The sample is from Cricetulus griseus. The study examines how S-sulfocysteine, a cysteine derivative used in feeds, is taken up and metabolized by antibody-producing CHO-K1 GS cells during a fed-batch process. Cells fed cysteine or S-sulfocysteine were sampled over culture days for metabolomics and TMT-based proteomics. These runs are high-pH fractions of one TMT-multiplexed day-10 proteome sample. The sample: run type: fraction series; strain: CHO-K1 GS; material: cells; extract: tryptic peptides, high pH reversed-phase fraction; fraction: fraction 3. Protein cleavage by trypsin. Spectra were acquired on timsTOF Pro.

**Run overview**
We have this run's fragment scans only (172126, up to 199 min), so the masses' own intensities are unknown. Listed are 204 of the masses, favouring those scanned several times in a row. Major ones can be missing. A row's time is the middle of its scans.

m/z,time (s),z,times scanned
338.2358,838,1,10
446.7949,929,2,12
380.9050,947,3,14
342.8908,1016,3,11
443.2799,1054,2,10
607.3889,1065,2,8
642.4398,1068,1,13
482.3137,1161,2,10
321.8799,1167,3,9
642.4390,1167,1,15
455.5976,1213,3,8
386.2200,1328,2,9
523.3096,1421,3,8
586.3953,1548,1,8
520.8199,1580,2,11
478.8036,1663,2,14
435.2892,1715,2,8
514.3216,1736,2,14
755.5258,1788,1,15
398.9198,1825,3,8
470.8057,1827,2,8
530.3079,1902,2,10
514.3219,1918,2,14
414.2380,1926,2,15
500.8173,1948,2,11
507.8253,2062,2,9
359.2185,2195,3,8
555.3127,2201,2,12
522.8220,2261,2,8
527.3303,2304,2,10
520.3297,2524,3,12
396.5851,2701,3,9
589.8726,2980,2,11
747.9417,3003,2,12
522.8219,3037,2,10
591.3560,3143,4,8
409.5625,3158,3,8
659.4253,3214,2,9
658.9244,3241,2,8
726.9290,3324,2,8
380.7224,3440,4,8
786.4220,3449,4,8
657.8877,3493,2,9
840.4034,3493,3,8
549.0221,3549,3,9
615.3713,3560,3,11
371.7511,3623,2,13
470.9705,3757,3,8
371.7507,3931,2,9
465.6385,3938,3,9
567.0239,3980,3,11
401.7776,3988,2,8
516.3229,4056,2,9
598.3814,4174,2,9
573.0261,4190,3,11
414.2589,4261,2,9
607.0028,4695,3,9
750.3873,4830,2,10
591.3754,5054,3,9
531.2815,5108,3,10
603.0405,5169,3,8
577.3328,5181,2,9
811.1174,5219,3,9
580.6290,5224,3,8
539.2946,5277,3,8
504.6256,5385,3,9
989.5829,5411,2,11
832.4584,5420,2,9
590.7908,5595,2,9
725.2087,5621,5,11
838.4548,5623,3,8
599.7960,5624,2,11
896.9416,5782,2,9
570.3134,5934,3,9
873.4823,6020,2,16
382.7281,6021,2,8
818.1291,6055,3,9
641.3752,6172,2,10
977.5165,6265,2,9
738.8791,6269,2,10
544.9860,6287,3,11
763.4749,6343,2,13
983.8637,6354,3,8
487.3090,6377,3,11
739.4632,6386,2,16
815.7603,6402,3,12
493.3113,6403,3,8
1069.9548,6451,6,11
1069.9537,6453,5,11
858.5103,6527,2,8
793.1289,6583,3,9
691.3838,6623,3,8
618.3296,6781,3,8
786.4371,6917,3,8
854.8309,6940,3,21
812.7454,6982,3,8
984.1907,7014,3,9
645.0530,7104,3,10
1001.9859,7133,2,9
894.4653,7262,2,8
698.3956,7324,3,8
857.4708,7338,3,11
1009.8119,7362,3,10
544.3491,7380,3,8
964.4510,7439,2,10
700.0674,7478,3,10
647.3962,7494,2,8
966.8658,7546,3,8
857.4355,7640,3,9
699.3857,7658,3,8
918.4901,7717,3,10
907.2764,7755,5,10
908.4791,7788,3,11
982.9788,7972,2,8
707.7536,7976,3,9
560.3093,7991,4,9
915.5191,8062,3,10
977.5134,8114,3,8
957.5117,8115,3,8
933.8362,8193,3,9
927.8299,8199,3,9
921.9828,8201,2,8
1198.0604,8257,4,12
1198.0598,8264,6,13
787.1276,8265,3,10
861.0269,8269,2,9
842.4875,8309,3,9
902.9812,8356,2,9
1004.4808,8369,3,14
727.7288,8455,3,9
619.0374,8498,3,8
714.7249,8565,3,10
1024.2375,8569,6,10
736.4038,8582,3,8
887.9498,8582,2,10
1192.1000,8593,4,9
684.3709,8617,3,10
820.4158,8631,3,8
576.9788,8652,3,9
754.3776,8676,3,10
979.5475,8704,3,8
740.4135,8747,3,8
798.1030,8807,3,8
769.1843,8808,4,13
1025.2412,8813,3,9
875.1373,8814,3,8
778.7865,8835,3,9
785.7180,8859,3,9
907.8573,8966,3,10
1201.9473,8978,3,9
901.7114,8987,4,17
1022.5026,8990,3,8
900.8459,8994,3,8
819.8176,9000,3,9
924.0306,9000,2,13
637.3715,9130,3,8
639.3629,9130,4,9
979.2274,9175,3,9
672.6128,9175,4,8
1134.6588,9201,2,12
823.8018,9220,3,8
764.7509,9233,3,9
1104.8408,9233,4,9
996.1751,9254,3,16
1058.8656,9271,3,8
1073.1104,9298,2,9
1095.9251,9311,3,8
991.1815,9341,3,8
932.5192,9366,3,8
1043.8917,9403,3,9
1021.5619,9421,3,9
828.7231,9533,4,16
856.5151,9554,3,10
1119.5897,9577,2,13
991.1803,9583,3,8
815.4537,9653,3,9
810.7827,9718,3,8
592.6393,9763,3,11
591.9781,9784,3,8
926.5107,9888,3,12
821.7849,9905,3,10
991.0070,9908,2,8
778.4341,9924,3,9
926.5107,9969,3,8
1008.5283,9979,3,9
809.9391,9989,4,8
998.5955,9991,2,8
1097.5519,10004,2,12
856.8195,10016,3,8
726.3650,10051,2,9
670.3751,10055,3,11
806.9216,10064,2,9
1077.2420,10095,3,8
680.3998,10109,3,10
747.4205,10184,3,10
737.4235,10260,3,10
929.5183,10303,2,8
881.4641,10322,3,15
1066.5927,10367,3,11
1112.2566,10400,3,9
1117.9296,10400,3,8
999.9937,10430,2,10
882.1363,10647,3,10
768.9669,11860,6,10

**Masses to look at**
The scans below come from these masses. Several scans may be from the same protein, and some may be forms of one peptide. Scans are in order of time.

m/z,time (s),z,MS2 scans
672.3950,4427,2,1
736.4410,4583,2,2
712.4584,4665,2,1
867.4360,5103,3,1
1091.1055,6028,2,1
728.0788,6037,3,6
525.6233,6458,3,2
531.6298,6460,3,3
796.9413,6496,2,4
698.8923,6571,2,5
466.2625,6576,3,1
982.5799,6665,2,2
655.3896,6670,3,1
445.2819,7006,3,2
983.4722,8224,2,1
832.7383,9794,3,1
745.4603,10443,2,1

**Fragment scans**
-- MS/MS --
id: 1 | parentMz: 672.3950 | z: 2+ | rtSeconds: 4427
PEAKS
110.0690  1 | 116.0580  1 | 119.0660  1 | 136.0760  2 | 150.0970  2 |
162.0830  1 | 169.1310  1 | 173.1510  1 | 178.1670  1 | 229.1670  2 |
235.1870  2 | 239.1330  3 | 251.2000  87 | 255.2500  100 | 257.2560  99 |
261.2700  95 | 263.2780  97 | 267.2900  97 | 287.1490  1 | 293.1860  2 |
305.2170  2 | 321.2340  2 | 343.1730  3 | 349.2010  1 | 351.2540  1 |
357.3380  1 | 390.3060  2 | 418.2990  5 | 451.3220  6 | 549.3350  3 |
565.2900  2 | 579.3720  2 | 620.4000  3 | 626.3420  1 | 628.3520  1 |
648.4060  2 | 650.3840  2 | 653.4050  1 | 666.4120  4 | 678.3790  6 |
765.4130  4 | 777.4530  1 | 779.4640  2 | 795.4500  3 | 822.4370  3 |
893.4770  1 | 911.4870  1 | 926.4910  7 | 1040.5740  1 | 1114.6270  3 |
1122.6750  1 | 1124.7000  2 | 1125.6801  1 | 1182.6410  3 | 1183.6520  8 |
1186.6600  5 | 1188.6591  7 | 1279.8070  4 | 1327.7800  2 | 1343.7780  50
Fragment matches: 451.3220 is y1 +K(+304.21), 579.3720 is y3 +GA, 666.4120 is y4 +S, 795.4500 is y5 +E, 926.4910 is y6 +M, 418.2990 is b1 +(+304.21)-I, 549.3350 is b2 +M, 678.3790 is b3 +E, 765.4130 is b4 +S, 822.4370 is b5 +G, 893.4770 is b6 +A, 648.4060 is y4-H2O, 777.4530 is y5-H2O, 390.3060 is a1, 650.3840 is a3, 1343.7780 is prec, 305.2170 is tag ion
Putative peptide: (+304.21)-IMESGAK(+304.21)
Conf.: fairly confident, 85%

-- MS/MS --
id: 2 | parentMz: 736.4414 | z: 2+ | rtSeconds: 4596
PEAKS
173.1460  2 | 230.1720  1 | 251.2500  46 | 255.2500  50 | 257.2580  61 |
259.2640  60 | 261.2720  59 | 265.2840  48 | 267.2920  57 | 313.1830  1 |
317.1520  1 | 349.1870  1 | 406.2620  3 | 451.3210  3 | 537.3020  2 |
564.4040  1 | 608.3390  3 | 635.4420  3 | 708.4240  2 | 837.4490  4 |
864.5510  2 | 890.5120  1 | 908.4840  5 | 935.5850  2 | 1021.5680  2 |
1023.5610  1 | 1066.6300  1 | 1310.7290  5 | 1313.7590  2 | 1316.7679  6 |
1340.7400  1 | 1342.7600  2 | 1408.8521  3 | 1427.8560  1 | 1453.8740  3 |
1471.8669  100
Fragment matches: 451.3210 is y1 +K(+304.21), 564.4040 is y2 +I, 635.4420 is y3 +A, 864.5510 is y5 +QT, 935.5850 is y6 +A, 1066.6300 is y7 +M, 406.2620 is b1 +(+304.21)-T, 537.3020 is b2 +M, 608.3390 is b3 +A, 837.4490 is b5 +QT, 908.4840 is b6 +A, 1021.5680 is b7 +I
Putative peptide: (+304.21)-TMAQTAIK(+304.21)
Conf.: fairly confident, 90%

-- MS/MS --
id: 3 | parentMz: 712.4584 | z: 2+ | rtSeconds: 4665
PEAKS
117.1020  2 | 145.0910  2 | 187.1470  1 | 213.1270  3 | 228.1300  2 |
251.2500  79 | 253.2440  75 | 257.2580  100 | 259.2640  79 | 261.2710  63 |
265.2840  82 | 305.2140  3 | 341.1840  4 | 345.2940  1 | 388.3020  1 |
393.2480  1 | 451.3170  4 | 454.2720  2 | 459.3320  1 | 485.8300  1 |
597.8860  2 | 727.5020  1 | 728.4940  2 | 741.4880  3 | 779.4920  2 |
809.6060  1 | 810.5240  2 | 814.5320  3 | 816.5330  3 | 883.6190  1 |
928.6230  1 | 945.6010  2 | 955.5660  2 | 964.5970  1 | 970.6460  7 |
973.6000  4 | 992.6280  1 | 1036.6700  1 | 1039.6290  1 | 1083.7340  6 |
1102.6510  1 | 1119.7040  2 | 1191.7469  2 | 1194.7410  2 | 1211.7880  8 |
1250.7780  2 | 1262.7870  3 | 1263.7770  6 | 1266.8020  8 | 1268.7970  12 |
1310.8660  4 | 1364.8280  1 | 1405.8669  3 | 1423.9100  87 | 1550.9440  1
Fragment matches: 451.3170 is y1 +K(+304.21), 883.6190 is y2 +K(+304.21), 970.6460 is y3 +S, 1083.7340 is y4 +I, 1211.7880 is y5 +Q, 1310.8660 is y6 +V, 213.1270 is b2 +(+42.01)-AV, 341.1840 is b3 +Q, 454.2720 is b4 +I, 973.6000 is b6 +SK(+304.21), 597.8860 is y5-NH3++, 945.6010 is a6, 1423.9100 is prec, 305.2140 is tag ion
Putative peptide: (+42.01)-AVQISK(+304.21)K(+304.21)
Conf.: fairly confident, 90%

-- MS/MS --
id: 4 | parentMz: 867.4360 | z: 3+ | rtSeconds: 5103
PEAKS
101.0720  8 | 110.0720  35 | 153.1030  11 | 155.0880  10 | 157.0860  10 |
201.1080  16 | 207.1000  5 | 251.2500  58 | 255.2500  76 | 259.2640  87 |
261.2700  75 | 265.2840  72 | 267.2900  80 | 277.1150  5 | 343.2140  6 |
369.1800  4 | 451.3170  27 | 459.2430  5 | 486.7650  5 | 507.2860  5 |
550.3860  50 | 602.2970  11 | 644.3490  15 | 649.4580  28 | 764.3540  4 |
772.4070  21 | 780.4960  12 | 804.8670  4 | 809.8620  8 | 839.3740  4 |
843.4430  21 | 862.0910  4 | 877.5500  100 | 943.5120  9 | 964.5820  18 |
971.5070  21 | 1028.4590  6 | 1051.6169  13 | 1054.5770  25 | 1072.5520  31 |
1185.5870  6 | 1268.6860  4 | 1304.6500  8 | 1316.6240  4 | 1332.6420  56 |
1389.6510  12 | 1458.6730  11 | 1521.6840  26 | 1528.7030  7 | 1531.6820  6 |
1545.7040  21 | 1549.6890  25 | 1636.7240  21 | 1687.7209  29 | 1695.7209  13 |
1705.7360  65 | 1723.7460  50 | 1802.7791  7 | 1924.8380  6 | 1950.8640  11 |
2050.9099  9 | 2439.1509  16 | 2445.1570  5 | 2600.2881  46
Fragment matches: 451.3170 is y1 +K(+304.21), 550.3860 is y2 +V, 649.4580 is y3 +V, 780.4960 is y4 +M, 877.5500 is y5 +P, 964.5820 is y6 +S, 1051.6169 is y7 +S, 507.2860 is b2 +(+304.21)-AM, 644.3490 is b3 +H, 772.4070 is b4 +Q, 843.4430 is b5 +A, 971.5070 is b6 +Q, 1072.5520 is b7 +T, 602.2970 is b8++ +M, 1332.6420 is b9 +E, 1389.6510 is b10 +G, 1549.6890 is b11 +C(+57.02), 1636.7240 is b12 +S, 1723.7460 is b13 +S, 2050.9099 is b16 +PMV, 1185.5870 is b8-H2O, 1531.6820 is b11-H2O, 809.8620 is b12-H2O++, 1705.7360 is b13-H2O, 1802.7791 is b14-H2O, 943.5120 is a6, 1521.6840 is a11, 2600.2881 is prec, 101.0720 is immonium Q, 110.0720 is immonium H
Putative peptide: (+304.21)-AMHQAQTMEGC(+57.02)SSPMVVK(+304.21)
Conf.: confident, 99%

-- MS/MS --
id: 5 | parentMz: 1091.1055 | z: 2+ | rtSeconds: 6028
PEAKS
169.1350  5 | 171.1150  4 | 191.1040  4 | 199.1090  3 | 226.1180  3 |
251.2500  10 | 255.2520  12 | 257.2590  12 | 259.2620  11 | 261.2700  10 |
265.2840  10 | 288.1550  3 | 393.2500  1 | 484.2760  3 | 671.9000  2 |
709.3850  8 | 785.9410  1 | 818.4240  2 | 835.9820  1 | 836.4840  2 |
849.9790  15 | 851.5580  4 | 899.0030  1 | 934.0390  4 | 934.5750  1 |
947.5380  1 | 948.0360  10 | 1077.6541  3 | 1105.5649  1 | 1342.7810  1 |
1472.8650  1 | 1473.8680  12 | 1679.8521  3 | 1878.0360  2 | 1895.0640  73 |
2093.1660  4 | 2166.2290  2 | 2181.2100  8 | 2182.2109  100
Fragment matches: 191.1040 is y2 +TA, 288.1550 is y3 +P, 484.2760 is y5 +PV, 851.5580 is b3 +(+304.21)-GGK(+304.21), 1077.6541 is b5 +PE, 671.9000 is b8++ +PPA
Putative peptide: (+304.21)-GGK(+304.21)PEPPAM(+15.99)PQ(-17.03)PVPTA
Conf.: doubtful, 35%

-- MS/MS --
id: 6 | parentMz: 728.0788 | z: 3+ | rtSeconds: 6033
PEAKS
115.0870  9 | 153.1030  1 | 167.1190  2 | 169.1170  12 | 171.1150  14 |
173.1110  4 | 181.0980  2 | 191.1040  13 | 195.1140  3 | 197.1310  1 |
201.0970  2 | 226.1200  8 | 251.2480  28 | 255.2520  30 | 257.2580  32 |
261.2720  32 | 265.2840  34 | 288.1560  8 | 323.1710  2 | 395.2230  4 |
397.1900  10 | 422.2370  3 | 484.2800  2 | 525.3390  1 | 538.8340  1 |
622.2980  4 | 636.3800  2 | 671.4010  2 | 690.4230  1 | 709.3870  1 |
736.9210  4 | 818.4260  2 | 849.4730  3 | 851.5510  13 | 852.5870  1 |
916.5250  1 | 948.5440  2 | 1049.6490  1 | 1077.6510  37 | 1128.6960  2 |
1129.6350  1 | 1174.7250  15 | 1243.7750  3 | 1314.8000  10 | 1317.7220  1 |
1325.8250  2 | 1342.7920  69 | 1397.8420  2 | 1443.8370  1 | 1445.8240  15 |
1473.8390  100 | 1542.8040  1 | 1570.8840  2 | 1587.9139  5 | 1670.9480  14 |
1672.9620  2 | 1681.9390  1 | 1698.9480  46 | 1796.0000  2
Fragment matches: 191.1040 is y2 +TA, 288.1560 is y3 +P, 484.2800 is y5 +PV, 709.3870 is y7 +PQ, 851.5510 is b3 +(+304.21)-GGK(+304.21), 1077.6510 is b5 +PE, 1174.7250 is b6 +P, 636.3800 is b7++ +P, 1342.7920 is b8 +A, 1473.8390 is b9 +M, 1570.8840 is b10 +P, 1698.9480 is b11 +Q, 1796.0000 is b12 +P, 1681.9390 is b11-NH3, 1314.8000 is a8, 1670.9480 is a11, 167.1190 is PP-CO internal, 195.1140 is PP internal, 226.1200 is PQ internal, 323.1710 is PQP internal, 397.1900 is PPAM internal, 422.2370 is PQPV internal, 622.2980 is PPAMPQ internal
Putative peptide: (+304.21)-GGK(+304.21)PEPPAMPQPVPTA
Conf.: confident, 99%

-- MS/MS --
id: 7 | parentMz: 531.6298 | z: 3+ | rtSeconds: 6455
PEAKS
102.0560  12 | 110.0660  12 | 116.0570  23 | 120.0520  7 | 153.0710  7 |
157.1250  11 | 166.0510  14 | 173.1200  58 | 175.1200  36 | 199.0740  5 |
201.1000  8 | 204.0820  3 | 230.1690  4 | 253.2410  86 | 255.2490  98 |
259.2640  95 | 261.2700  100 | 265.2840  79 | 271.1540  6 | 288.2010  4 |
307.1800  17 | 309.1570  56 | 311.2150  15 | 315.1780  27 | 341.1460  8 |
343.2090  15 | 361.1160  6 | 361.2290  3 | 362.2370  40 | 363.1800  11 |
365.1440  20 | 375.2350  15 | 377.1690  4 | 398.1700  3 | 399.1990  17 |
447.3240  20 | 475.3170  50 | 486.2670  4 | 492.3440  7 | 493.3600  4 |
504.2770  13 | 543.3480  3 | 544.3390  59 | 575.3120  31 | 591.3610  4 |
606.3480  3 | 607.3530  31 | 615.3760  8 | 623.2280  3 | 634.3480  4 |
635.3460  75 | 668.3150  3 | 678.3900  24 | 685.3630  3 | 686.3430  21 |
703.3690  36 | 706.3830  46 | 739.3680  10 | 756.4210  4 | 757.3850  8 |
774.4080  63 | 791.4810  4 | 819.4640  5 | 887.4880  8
Fragment matches: 175.1200 is y1 +R, 288.2010 is y2 +L, 375.2350 is y3 +S, 504.2770 is y4 +E, 575.3120 is y5 +A, 703.3690 is y6 +Q, 774.4080 is y7 +A, 887.4880 is y8 +I, 362.2370 is b1 +(+304.21)-G, 475.3170 is b2 +L, 635.3460 is b3 +C(+57.02), 706.3830 is b4 +A, 819.4640 is b5 +I, 486.2670 is y4-H2O, 685.3630 is y6-H2O, 686.3430 is y6-NH3, 757.3850 is y7-NH3, 447.3240 is a2, 607.3530 is a3, 678.3900 is a4
Putative peptide: (+304.21)-GLC(+57.02)AIAQAESLR
Conf.: confident, 99%

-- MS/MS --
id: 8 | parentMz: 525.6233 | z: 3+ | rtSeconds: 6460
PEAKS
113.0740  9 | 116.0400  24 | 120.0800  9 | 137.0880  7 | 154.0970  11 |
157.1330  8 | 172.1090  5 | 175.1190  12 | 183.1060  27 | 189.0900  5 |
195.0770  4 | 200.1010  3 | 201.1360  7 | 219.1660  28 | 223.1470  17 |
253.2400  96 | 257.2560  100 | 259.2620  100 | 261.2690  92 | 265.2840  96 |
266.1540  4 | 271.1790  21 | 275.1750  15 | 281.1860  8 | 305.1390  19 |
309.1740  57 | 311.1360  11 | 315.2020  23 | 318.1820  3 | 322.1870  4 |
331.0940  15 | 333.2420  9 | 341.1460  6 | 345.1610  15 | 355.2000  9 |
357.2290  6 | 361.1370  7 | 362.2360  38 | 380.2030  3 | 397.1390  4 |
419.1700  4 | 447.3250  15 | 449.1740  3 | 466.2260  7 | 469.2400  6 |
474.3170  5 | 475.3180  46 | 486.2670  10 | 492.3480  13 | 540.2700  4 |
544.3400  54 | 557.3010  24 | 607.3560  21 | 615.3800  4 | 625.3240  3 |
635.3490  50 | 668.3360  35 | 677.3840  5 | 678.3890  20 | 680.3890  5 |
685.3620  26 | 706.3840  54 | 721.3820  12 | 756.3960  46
Relative to scan 7, the neutral mass is about 18.02 Da lighter. Recurring here: that scan's b1, b2, b3, b4 and y1. Moved by the same mass: scan 7's y4 to 486.2670, y5 to 557.3010, y6 to 685.3620, y7 to 756.3960.
Fragment matches: 175.1190 is y1 +R, 357.2290 is y3 +S(-18.01)L, 486.2670 is y4 +E, 557.3010 is y5 +A, 685.3620 is y6 +Q, 756.3960 is y7 +A, 362.2360 is b1 +(+304.21)-G, 475.3180 is b2 +L, 635.3490 is b3 +C(+57.02), 706.3840 is b4 +A, 271.1790 is y2-NH3, 469.2400 is y4-NH3, 540.2700 is y5-NH3, 668.3360 is y6-NH3, 447.3250 is a2, 607.3560 is a3, 678.3890 is a4, 345.1610 is LC(+57.02)A internal
Putative peptide: (+304.21)-GLC(+57.02)AIAQAES(-18.01)LR
Conf.: leaning, 80%
Not ruled out: (+304.21)-GLC(+57.02)AIAQAE(-18.01)SLR, doubtful, 10%

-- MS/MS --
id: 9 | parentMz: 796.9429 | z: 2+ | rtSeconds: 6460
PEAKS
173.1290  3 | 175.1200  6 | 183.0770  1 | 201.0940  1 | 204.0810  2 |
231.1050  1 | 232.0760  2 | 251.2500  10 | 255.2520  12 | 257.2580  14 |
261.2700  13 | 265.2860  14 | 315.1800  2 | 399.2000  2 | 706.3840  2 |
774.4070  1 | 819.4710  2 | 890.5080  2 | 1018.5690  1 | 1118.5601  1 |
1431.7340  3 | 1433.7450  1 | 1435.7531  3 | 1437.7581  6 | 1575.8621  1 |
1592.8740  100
Same neutral mass as scan 7, at another charge and at about the same time. Recurring here: scan 7's b4, b5, y1 and y7.
Fragment matches: 175.1200 is y1 +R, 774.4070 is y7, 1118.5601 is y10 +C(+57.02)AI, 706.3840 is b4, 819.4710 is b5 +I, 890.5080 is b6 +A, 1018.5690 is b7 +Q, 1592.8740 is prec
Putative peptide: (+304.21)-GLC(+57.02)AIAQAESLR
Conf.: fairly confident, 90%

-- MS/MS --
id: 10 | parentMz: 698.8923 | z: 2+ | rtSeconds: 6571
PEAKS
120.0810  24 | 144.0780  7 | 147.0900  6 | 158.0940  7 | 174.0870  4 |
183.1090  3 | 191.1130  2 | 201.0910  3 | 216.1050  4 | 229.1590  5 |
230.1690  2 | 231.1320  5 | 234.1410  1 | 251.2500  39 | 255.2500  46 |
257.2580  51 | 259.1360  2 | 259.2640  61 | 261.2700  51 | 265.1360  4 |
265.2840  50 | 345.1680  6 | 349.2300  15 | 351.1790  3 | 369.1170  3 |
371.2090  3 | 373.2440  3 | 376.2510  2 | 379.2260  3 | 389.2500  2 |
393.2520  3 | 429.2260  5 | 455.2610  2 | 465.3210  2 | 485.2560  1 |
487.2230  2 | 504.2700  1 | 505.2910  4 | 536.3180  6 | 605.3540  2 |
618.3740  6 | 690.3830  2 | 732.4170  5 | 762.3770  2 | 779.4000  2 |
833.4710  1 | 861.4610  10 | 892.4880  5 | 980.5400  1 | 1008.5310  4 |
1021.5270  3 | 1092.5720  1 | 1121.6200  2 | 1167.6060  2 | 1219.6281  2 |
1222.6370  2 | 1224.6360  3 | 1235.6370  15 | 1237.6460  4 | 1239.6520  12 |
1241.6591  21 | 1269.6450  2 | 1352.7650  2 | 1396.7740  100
Fragment matches: 389.2500 is y3 +LTR, 536.3180 is y4 +F, 779.4000 is y6 +NE, 892.4880 is y7 +L, 1021.5270 is y8 +E, 376.2510 is b1 +(+304.21)-A, 505.2910 is b2 +E, 618.3740 is b3 +L, 732.4170 is b4 +N, 861.4610 is b5 +E, 1008.5310 is b6 +F, 1121.6200 is b7 +L, 158.0940 is y1-NH3, 259.1360 is y2-NH3, 762.3770 is y6-NH3, 833.4710 is a5, 980.5400 is a6, 690.3830 is prec-NH3++, 1396.7740 is prec, 120.0810 is immonium F
Putative peptide: (+304.21)-AELNEFLTR
Conf.: fairly confident, 90%

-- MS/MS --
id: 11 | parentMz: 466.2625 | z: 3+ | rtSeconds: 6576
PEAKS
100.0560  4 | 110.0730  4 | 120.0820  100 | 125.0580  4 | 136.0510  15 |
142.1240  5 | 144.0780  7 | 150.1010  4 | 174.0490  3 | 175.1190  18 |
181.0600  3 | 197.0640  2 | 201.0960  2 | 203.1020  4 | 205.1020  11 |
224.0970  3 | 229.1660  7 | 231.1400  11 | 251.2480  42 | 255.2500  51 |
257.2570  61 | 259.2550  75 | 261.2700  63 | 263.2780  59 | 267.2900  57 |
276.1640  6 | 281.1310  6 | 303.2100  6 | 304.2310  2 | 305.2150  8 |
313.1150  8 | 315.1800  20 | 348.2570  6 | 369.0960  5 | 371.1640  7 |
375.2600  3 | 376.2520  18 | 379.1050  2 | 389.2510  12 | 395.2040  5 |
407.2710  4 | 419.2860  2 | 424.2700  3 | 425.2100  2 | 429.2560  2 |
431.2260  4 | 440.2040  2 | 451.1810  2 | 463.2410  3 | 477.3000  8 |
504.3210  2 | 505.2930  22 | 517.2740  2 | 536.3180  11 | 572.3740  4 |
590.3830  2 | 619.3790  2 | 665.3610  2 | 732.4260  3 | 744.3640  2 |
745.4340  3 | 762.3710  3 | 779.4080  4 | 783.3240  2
The same neutral mass as scan 10, at another charge and at about the same time. Recurring here: scan 10's b1, b2, b4, y3, y4 and y6.
Fragment matches: 175.1190 is y1 +R, 276.1640 is y2 +T, 389.2510 is y3 +L, 536.3180 is y4 +F, 665.3610 is y5 +E, 779.4080 is y6 +N, 376.2520 is b1 +(+304.21)-A, 505.2930 is b2 +E, 732.4260 is b4 +LN, 762.3710 is y6-NH3, 348.2570 is a1, 477.3000 is a2, 590.3830 is a3, 120.0820 is immonium F, 305.2150 is tag ion
Putative peptide: (+304.21)-AELNEFLTR
Conf.: confident, 99%

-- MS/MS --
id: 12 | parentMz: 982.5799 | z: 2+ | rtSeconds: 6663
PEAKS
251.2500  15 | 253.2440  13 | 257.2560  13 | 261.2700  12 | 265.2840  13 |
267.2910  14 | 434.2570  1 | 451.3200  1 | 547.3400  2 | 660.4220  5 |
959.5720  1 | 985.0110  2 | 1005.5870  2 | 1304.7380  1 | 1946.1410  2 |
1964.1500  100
Fragment matches: 451.3200 is y1 +K(+304.21), 1005.5870 is y6, 1304.7380 is y9 +PTT, 434.2570 is b1 +(+304.21)-E, 547.3400 is b2 +I, 660.4220 is b3 +L, 959.5720 is b6 +PTT, 1964.1500 is prec
Putative peptide: (+304.21)-EILPTTPISEQK(+304.21)
Conf.: fairly confident, 90%

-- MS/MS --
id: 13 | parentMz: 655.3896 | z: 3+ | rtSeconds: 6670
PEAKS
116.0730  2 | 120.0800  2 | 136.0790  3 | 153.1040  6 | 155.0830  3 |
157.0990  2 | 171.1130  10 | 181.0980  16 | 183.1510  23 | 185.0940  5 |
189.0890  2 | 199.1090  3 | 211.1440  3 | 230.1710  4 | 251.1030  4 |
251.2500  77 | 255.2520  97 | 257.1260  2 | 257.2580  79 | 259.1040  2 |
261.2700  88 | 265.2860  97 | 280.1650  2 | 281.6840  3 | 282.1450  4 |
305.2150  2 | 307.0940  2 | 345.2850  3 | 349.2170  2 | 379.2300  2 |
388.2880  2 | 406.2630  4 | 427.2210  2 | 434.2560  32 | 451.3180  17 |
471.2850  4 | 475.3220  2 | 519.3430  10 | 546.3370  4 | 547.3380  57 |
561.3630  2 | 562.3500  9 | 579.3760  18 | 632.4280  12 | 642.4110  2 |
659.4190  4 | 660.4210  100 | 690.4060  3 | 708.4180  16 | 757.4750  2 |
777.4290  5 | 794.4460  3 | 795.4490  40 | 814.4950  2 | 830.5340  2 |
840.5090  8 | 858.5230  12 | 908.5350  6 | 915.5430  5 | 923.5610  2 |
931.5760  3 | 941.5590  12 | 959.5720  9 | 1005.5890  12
The same neutral mass as scan 12, at another charge and at about the same time. Recurring here: scan 12's b1, b2, b3, b6, y1 and y6.
Fragment matches: 451.3180 is y1 +K(+304.21), 579.3760 is y2 +Q, 708.4180 is y3 +E, 795.4490 is y4 +S, 908.5350 is y5 +I, 1005.5890 is y6 +P, 434.2560 is b1 +(+304.21)-E, 547.3380 is b2 +I, 660.4210 is b3 +L, 757.4750 is b4 +P, 858.5230 is b5 +T, 959.5720 is b6 +T, 561.3630 is y2-H2O, 562.3500 is y2-NH3, 690.4060 is y3-H2O, 642.4110 is b3-H2O, 840.5090 is b5-H2O, 941.5590 is b6-H2O, 406.2630 is a1, 519.3430 is a2, 632.4280 is a3, 931.5760 is a6, 305.2150 is tag ion
Putative peptide: (+304.21)-EILPTTPISEQK(+304.21)
Conf.: confident, 99%

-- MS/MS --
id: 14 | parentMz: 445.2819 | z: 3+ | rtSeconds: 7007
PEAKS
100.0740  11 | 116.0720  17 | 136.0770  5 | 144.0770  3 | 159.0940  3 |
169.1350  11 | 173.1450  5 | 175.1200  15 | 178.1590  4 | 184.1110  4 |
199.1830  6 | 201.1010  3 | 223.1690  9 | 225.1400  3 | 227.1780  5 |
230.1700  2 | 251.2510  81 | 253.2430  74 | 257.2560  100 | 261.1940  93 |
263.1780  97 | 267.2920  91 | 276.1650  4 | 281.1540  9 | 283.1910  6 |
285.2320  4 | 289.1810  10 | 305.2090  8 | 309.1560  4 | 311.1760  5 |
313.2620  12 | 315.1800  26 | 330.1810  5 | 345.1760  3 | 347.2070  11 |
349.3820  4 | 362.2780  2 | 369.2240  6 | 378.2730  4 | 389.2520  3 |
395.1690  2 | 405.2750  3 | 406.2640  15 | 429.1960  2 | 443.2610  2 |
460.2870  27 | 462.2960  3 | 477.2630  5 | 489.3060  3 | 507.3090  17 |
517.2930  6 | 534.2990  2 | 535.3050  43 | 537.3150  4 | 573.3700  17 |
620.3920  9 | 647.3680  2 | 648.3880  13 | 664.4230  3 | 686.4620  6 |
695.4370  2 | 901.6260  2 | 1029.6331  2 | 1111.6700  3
Fragment matches: 175.1200 is y1 +R, 276.1650 is y2 +T, 347.2070 is y3 +A, 460.2870 is y4 +L, 573.3700 is y5 +I, 686.4620 is y6 +I, 406.2640 is b1 +(+304.21)-T, 535.3050 is b2 +E, 648.3880 is b3 +I, 330.1810 is y3-NH3, 443.2610 is y4-NH3, 517.2930 is b2-H2O, 378.2730 is a1, 507.3090 is a2, 620.3920 is a3
Putative peptide: (+304.21)-TEIIILATR
Conf.: confident, 99%

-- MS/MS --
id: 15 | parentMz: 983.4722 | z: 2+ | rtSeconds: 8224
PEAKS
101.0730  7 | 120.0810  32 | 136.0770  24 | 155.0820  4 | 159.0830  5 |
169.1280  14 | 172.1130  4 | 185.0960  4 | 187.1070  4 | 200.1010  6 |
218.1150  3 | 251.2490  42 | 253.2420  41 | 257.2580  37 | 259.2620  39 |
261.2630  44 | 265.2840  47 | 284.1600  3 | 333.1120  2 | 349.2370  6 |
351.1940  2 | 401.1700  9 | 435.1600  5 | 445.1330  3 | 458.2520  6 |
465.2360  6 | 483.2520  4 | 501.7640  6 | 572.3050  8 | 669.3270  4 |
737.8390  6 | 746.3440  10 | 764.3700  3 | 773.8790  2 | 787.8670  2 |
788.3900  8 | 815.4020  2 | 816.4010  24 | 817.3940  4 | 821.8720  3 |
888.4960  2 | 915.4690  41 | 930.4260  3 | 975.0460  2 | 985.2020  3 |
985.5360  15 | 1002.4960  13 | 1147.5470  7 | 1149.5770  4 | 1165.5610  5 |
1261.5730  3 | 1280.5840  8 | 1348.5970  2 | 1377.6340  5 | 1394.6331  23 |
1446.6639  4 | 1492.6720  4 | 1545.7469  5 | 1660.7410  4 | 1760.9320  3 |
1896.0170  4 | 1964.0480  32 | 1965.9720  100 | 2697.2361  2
Fragment matches: 218.1150 is y2 +QA, 572.3050 is y6, 465.2360 is b1 +(+304.21)-C(+57.02), 669.3270 is b3 +FG, 816.4010 is b4 +F, 915.4690 is b5 +V, 1002.4960 is b6 +S, 1165.5610 is b7 +Y, 1280.5840 is b8 +D, 1394.6331 is b9 +N, 200.1010 is y2-H2O, 1147.5470 is b7-H2O, 1377.6340 is b9-NH3, 1660.7410 is b12-NH3, 284.1600 is PVS internal, 483.2520 is PVSAQ internal, 120.0810 is immonium F, 136.0770 is immonium Y
Putative peptide: (+304.21)-C(+57.02)FGFVSYDNPVSAQA
Conf.: confident, 99%

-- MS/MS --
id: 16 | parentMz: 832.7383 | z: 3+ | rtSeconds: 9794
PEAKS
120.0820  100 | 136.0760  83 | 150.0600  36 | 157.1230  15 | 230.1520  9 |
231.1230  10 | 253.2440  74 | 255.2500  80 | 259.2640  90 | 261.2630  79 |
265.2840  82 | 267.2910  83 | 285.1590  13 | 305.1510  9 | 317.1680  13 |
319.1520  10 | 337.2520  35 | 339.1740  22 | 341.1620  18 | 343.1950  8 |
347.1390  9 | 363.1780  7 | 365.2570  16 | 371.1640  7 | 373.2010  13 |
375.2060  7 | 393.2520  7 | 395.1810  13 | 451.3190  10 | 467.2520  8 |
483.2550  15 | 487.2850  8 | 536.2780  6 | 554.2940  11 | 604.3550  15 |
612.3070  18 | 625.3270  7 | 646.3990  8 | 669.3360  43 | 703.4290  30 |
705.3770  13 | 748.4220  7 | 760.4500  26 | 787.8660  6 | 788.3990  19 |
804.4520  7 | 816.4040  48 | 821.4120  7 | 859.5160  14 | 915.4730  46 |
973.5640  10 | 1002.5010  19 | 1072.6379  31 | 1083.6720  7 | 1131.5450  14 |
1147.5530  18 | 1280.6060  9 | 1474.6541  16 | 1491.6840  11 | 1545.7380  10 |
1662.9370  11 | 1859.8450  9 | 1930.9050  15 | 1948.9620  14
Relative to scan 15, the neutral mass is about 530.26 Da heavier. Recurring here: that scan's b3, b4, b5, b6 and b8.
Fragment matches: 150.0600 is y1 +M, 612.3070 is b2 +(+304.21)-C(+57.02)F, 669.3360 is b3 +G, 816.4040 is b4 +F, 915.4730 is b5 +V, 1002.5010 is b6 +S, 1280.6060 is b8 +YD, 1491.6840 is b10 +NP, 347.1390 is y3-H2O, 1147.5530 is b7-H2O, 1474.6541 is b10-NH3, 1859.8450 is b14-NH3, 1930.9050 is b15-NH3, 483.2550 is PVSAQ internal, 554.2940 is PVSAQA internal, 120.0820 is immonium F, 136.0760 is immonium Y
Putative peptide: (+304.21)-C(+57.02)FGFVSYDNPVSAQAAIQSM
Conf.: fairly confident, 85%

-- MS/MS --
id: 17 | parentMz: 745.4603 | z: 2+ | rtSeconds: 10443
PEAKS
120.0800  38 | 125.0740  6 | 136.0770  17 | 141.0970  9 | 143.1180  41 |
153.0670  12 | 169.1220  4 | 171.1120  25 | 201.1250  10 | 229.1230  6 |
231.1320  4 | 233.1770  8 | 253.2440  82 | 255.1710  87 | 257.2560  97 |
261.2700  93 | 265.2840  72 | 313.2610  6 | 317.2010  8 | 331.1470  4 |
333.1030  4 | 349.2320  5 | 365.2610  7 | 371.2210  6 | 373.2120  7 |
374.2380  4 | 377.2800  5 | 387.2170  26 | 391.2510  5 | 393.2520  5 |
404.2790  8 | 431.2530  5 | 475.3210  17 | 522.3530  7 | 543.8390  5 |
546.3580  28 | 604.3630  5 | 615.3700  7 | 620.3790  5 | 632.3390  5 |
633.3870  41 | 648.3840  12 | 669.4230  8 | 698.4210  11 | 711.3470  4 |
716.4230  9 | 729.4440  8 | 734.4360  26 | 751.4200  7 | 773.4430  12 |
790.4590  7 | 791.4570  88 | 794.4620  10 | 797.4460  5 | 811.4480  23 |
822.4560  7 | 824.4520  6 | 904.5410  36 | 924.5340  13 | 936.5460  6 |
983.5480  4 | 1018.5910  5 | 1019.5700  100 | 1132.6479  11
Fragment matches: 404.2790 is b1 +(+304.21)-V, 475.3210 is b2 +A, 546.3580 is b3 +A, 633.3870 is b4 +S, 734.4360 is b5 +T, 791.4570 is b6 +G, 904.5410 is b7 +I, 1019.5700 is b8 +D, 1132.6479 is b9 +L, 615.3700 is b4-H2O, 716.4230 is b5-H2O, 773.4430 is b6-H2O
Putative peptide: (+304.21)-VAASTGIDLLLL
Conf.: confident, 99%

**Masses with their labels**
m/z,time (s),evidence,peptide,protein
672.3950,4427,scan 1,(+304.21)-IMESGAK(+304.21),Rps3
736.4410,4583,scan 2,(+304.21)-TMAQTAIK(+304.21),Celf1
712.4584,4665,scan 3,(+42.01)-AVQISK(+304.21)K(+304.21),Rps3
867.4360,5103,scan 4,(+304.21)-AMHQAQTMEGC(+57.02)SSPMVVK(+304.21),Celf1
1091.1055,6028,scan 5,(+304.21)-GGK(+304.21)PEPPAM(+15.99)PQ(-17.03)PVPTA (only a guess),"Rps3, if the peptide is right"
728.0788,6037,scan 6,(+304.21)-GGK(+304.21)PEPPAMPQPVPTA,Rps3
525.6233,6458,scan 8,(+304.21)-GLC(+57.02)AIAQAES(-18.01)LR (site uncertain),Rps3
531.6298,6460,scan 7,(+304.21)-GLC(+57.02)AIAQAESLR,Rps3
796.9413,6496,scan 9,(+304.21)-GLC(+57.02)AIAQAESLR,Rps3
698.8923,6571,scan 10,(+304.21)-AELNEFLTR,Rps3
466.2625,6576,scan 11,(+304.21)-AELNEFLTR,Rps3
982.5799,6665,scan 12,(+304.21)-EILPTTPISEQK(+304.21),Rps3
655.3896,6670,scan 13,(+304.21)-EILPTTPISEQK(+304.21),Rps3
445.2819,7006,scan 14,(+304.21)-TEIIILATR,Rps3
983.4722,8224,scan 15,(+304.21)-C(+57.02)FGFVSYDNPVSAQA,Celf1
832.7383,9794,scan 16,(+304.21)-C(+57.02)FGFVSYDNPVSAQAAIQSM,Celf1
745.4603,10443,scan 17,(+304.21)-VAASTGIDLLLL,Mcu

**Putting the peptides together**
- Scans 1, 3, 6, 7, 8, 9, 10, 11, 12, 13 and 14: 7 peptides of Small ribosomal subunit protein uS3 (Rps3, A0A8C2QHB3). These scans cover residues 40-46, 57-65, 84-92, 133-144, 164-170 and 254-281 of its 281 residues. Scan 5 may belong here too.
- Scans 2, 4, 15 and 16: 4 peptides of CUGBP Elav-like family member 1 isoform X1 (Celf1, A0A9J7GB75). These scans cover residues 232-257 and 517-536 of its 560 residues.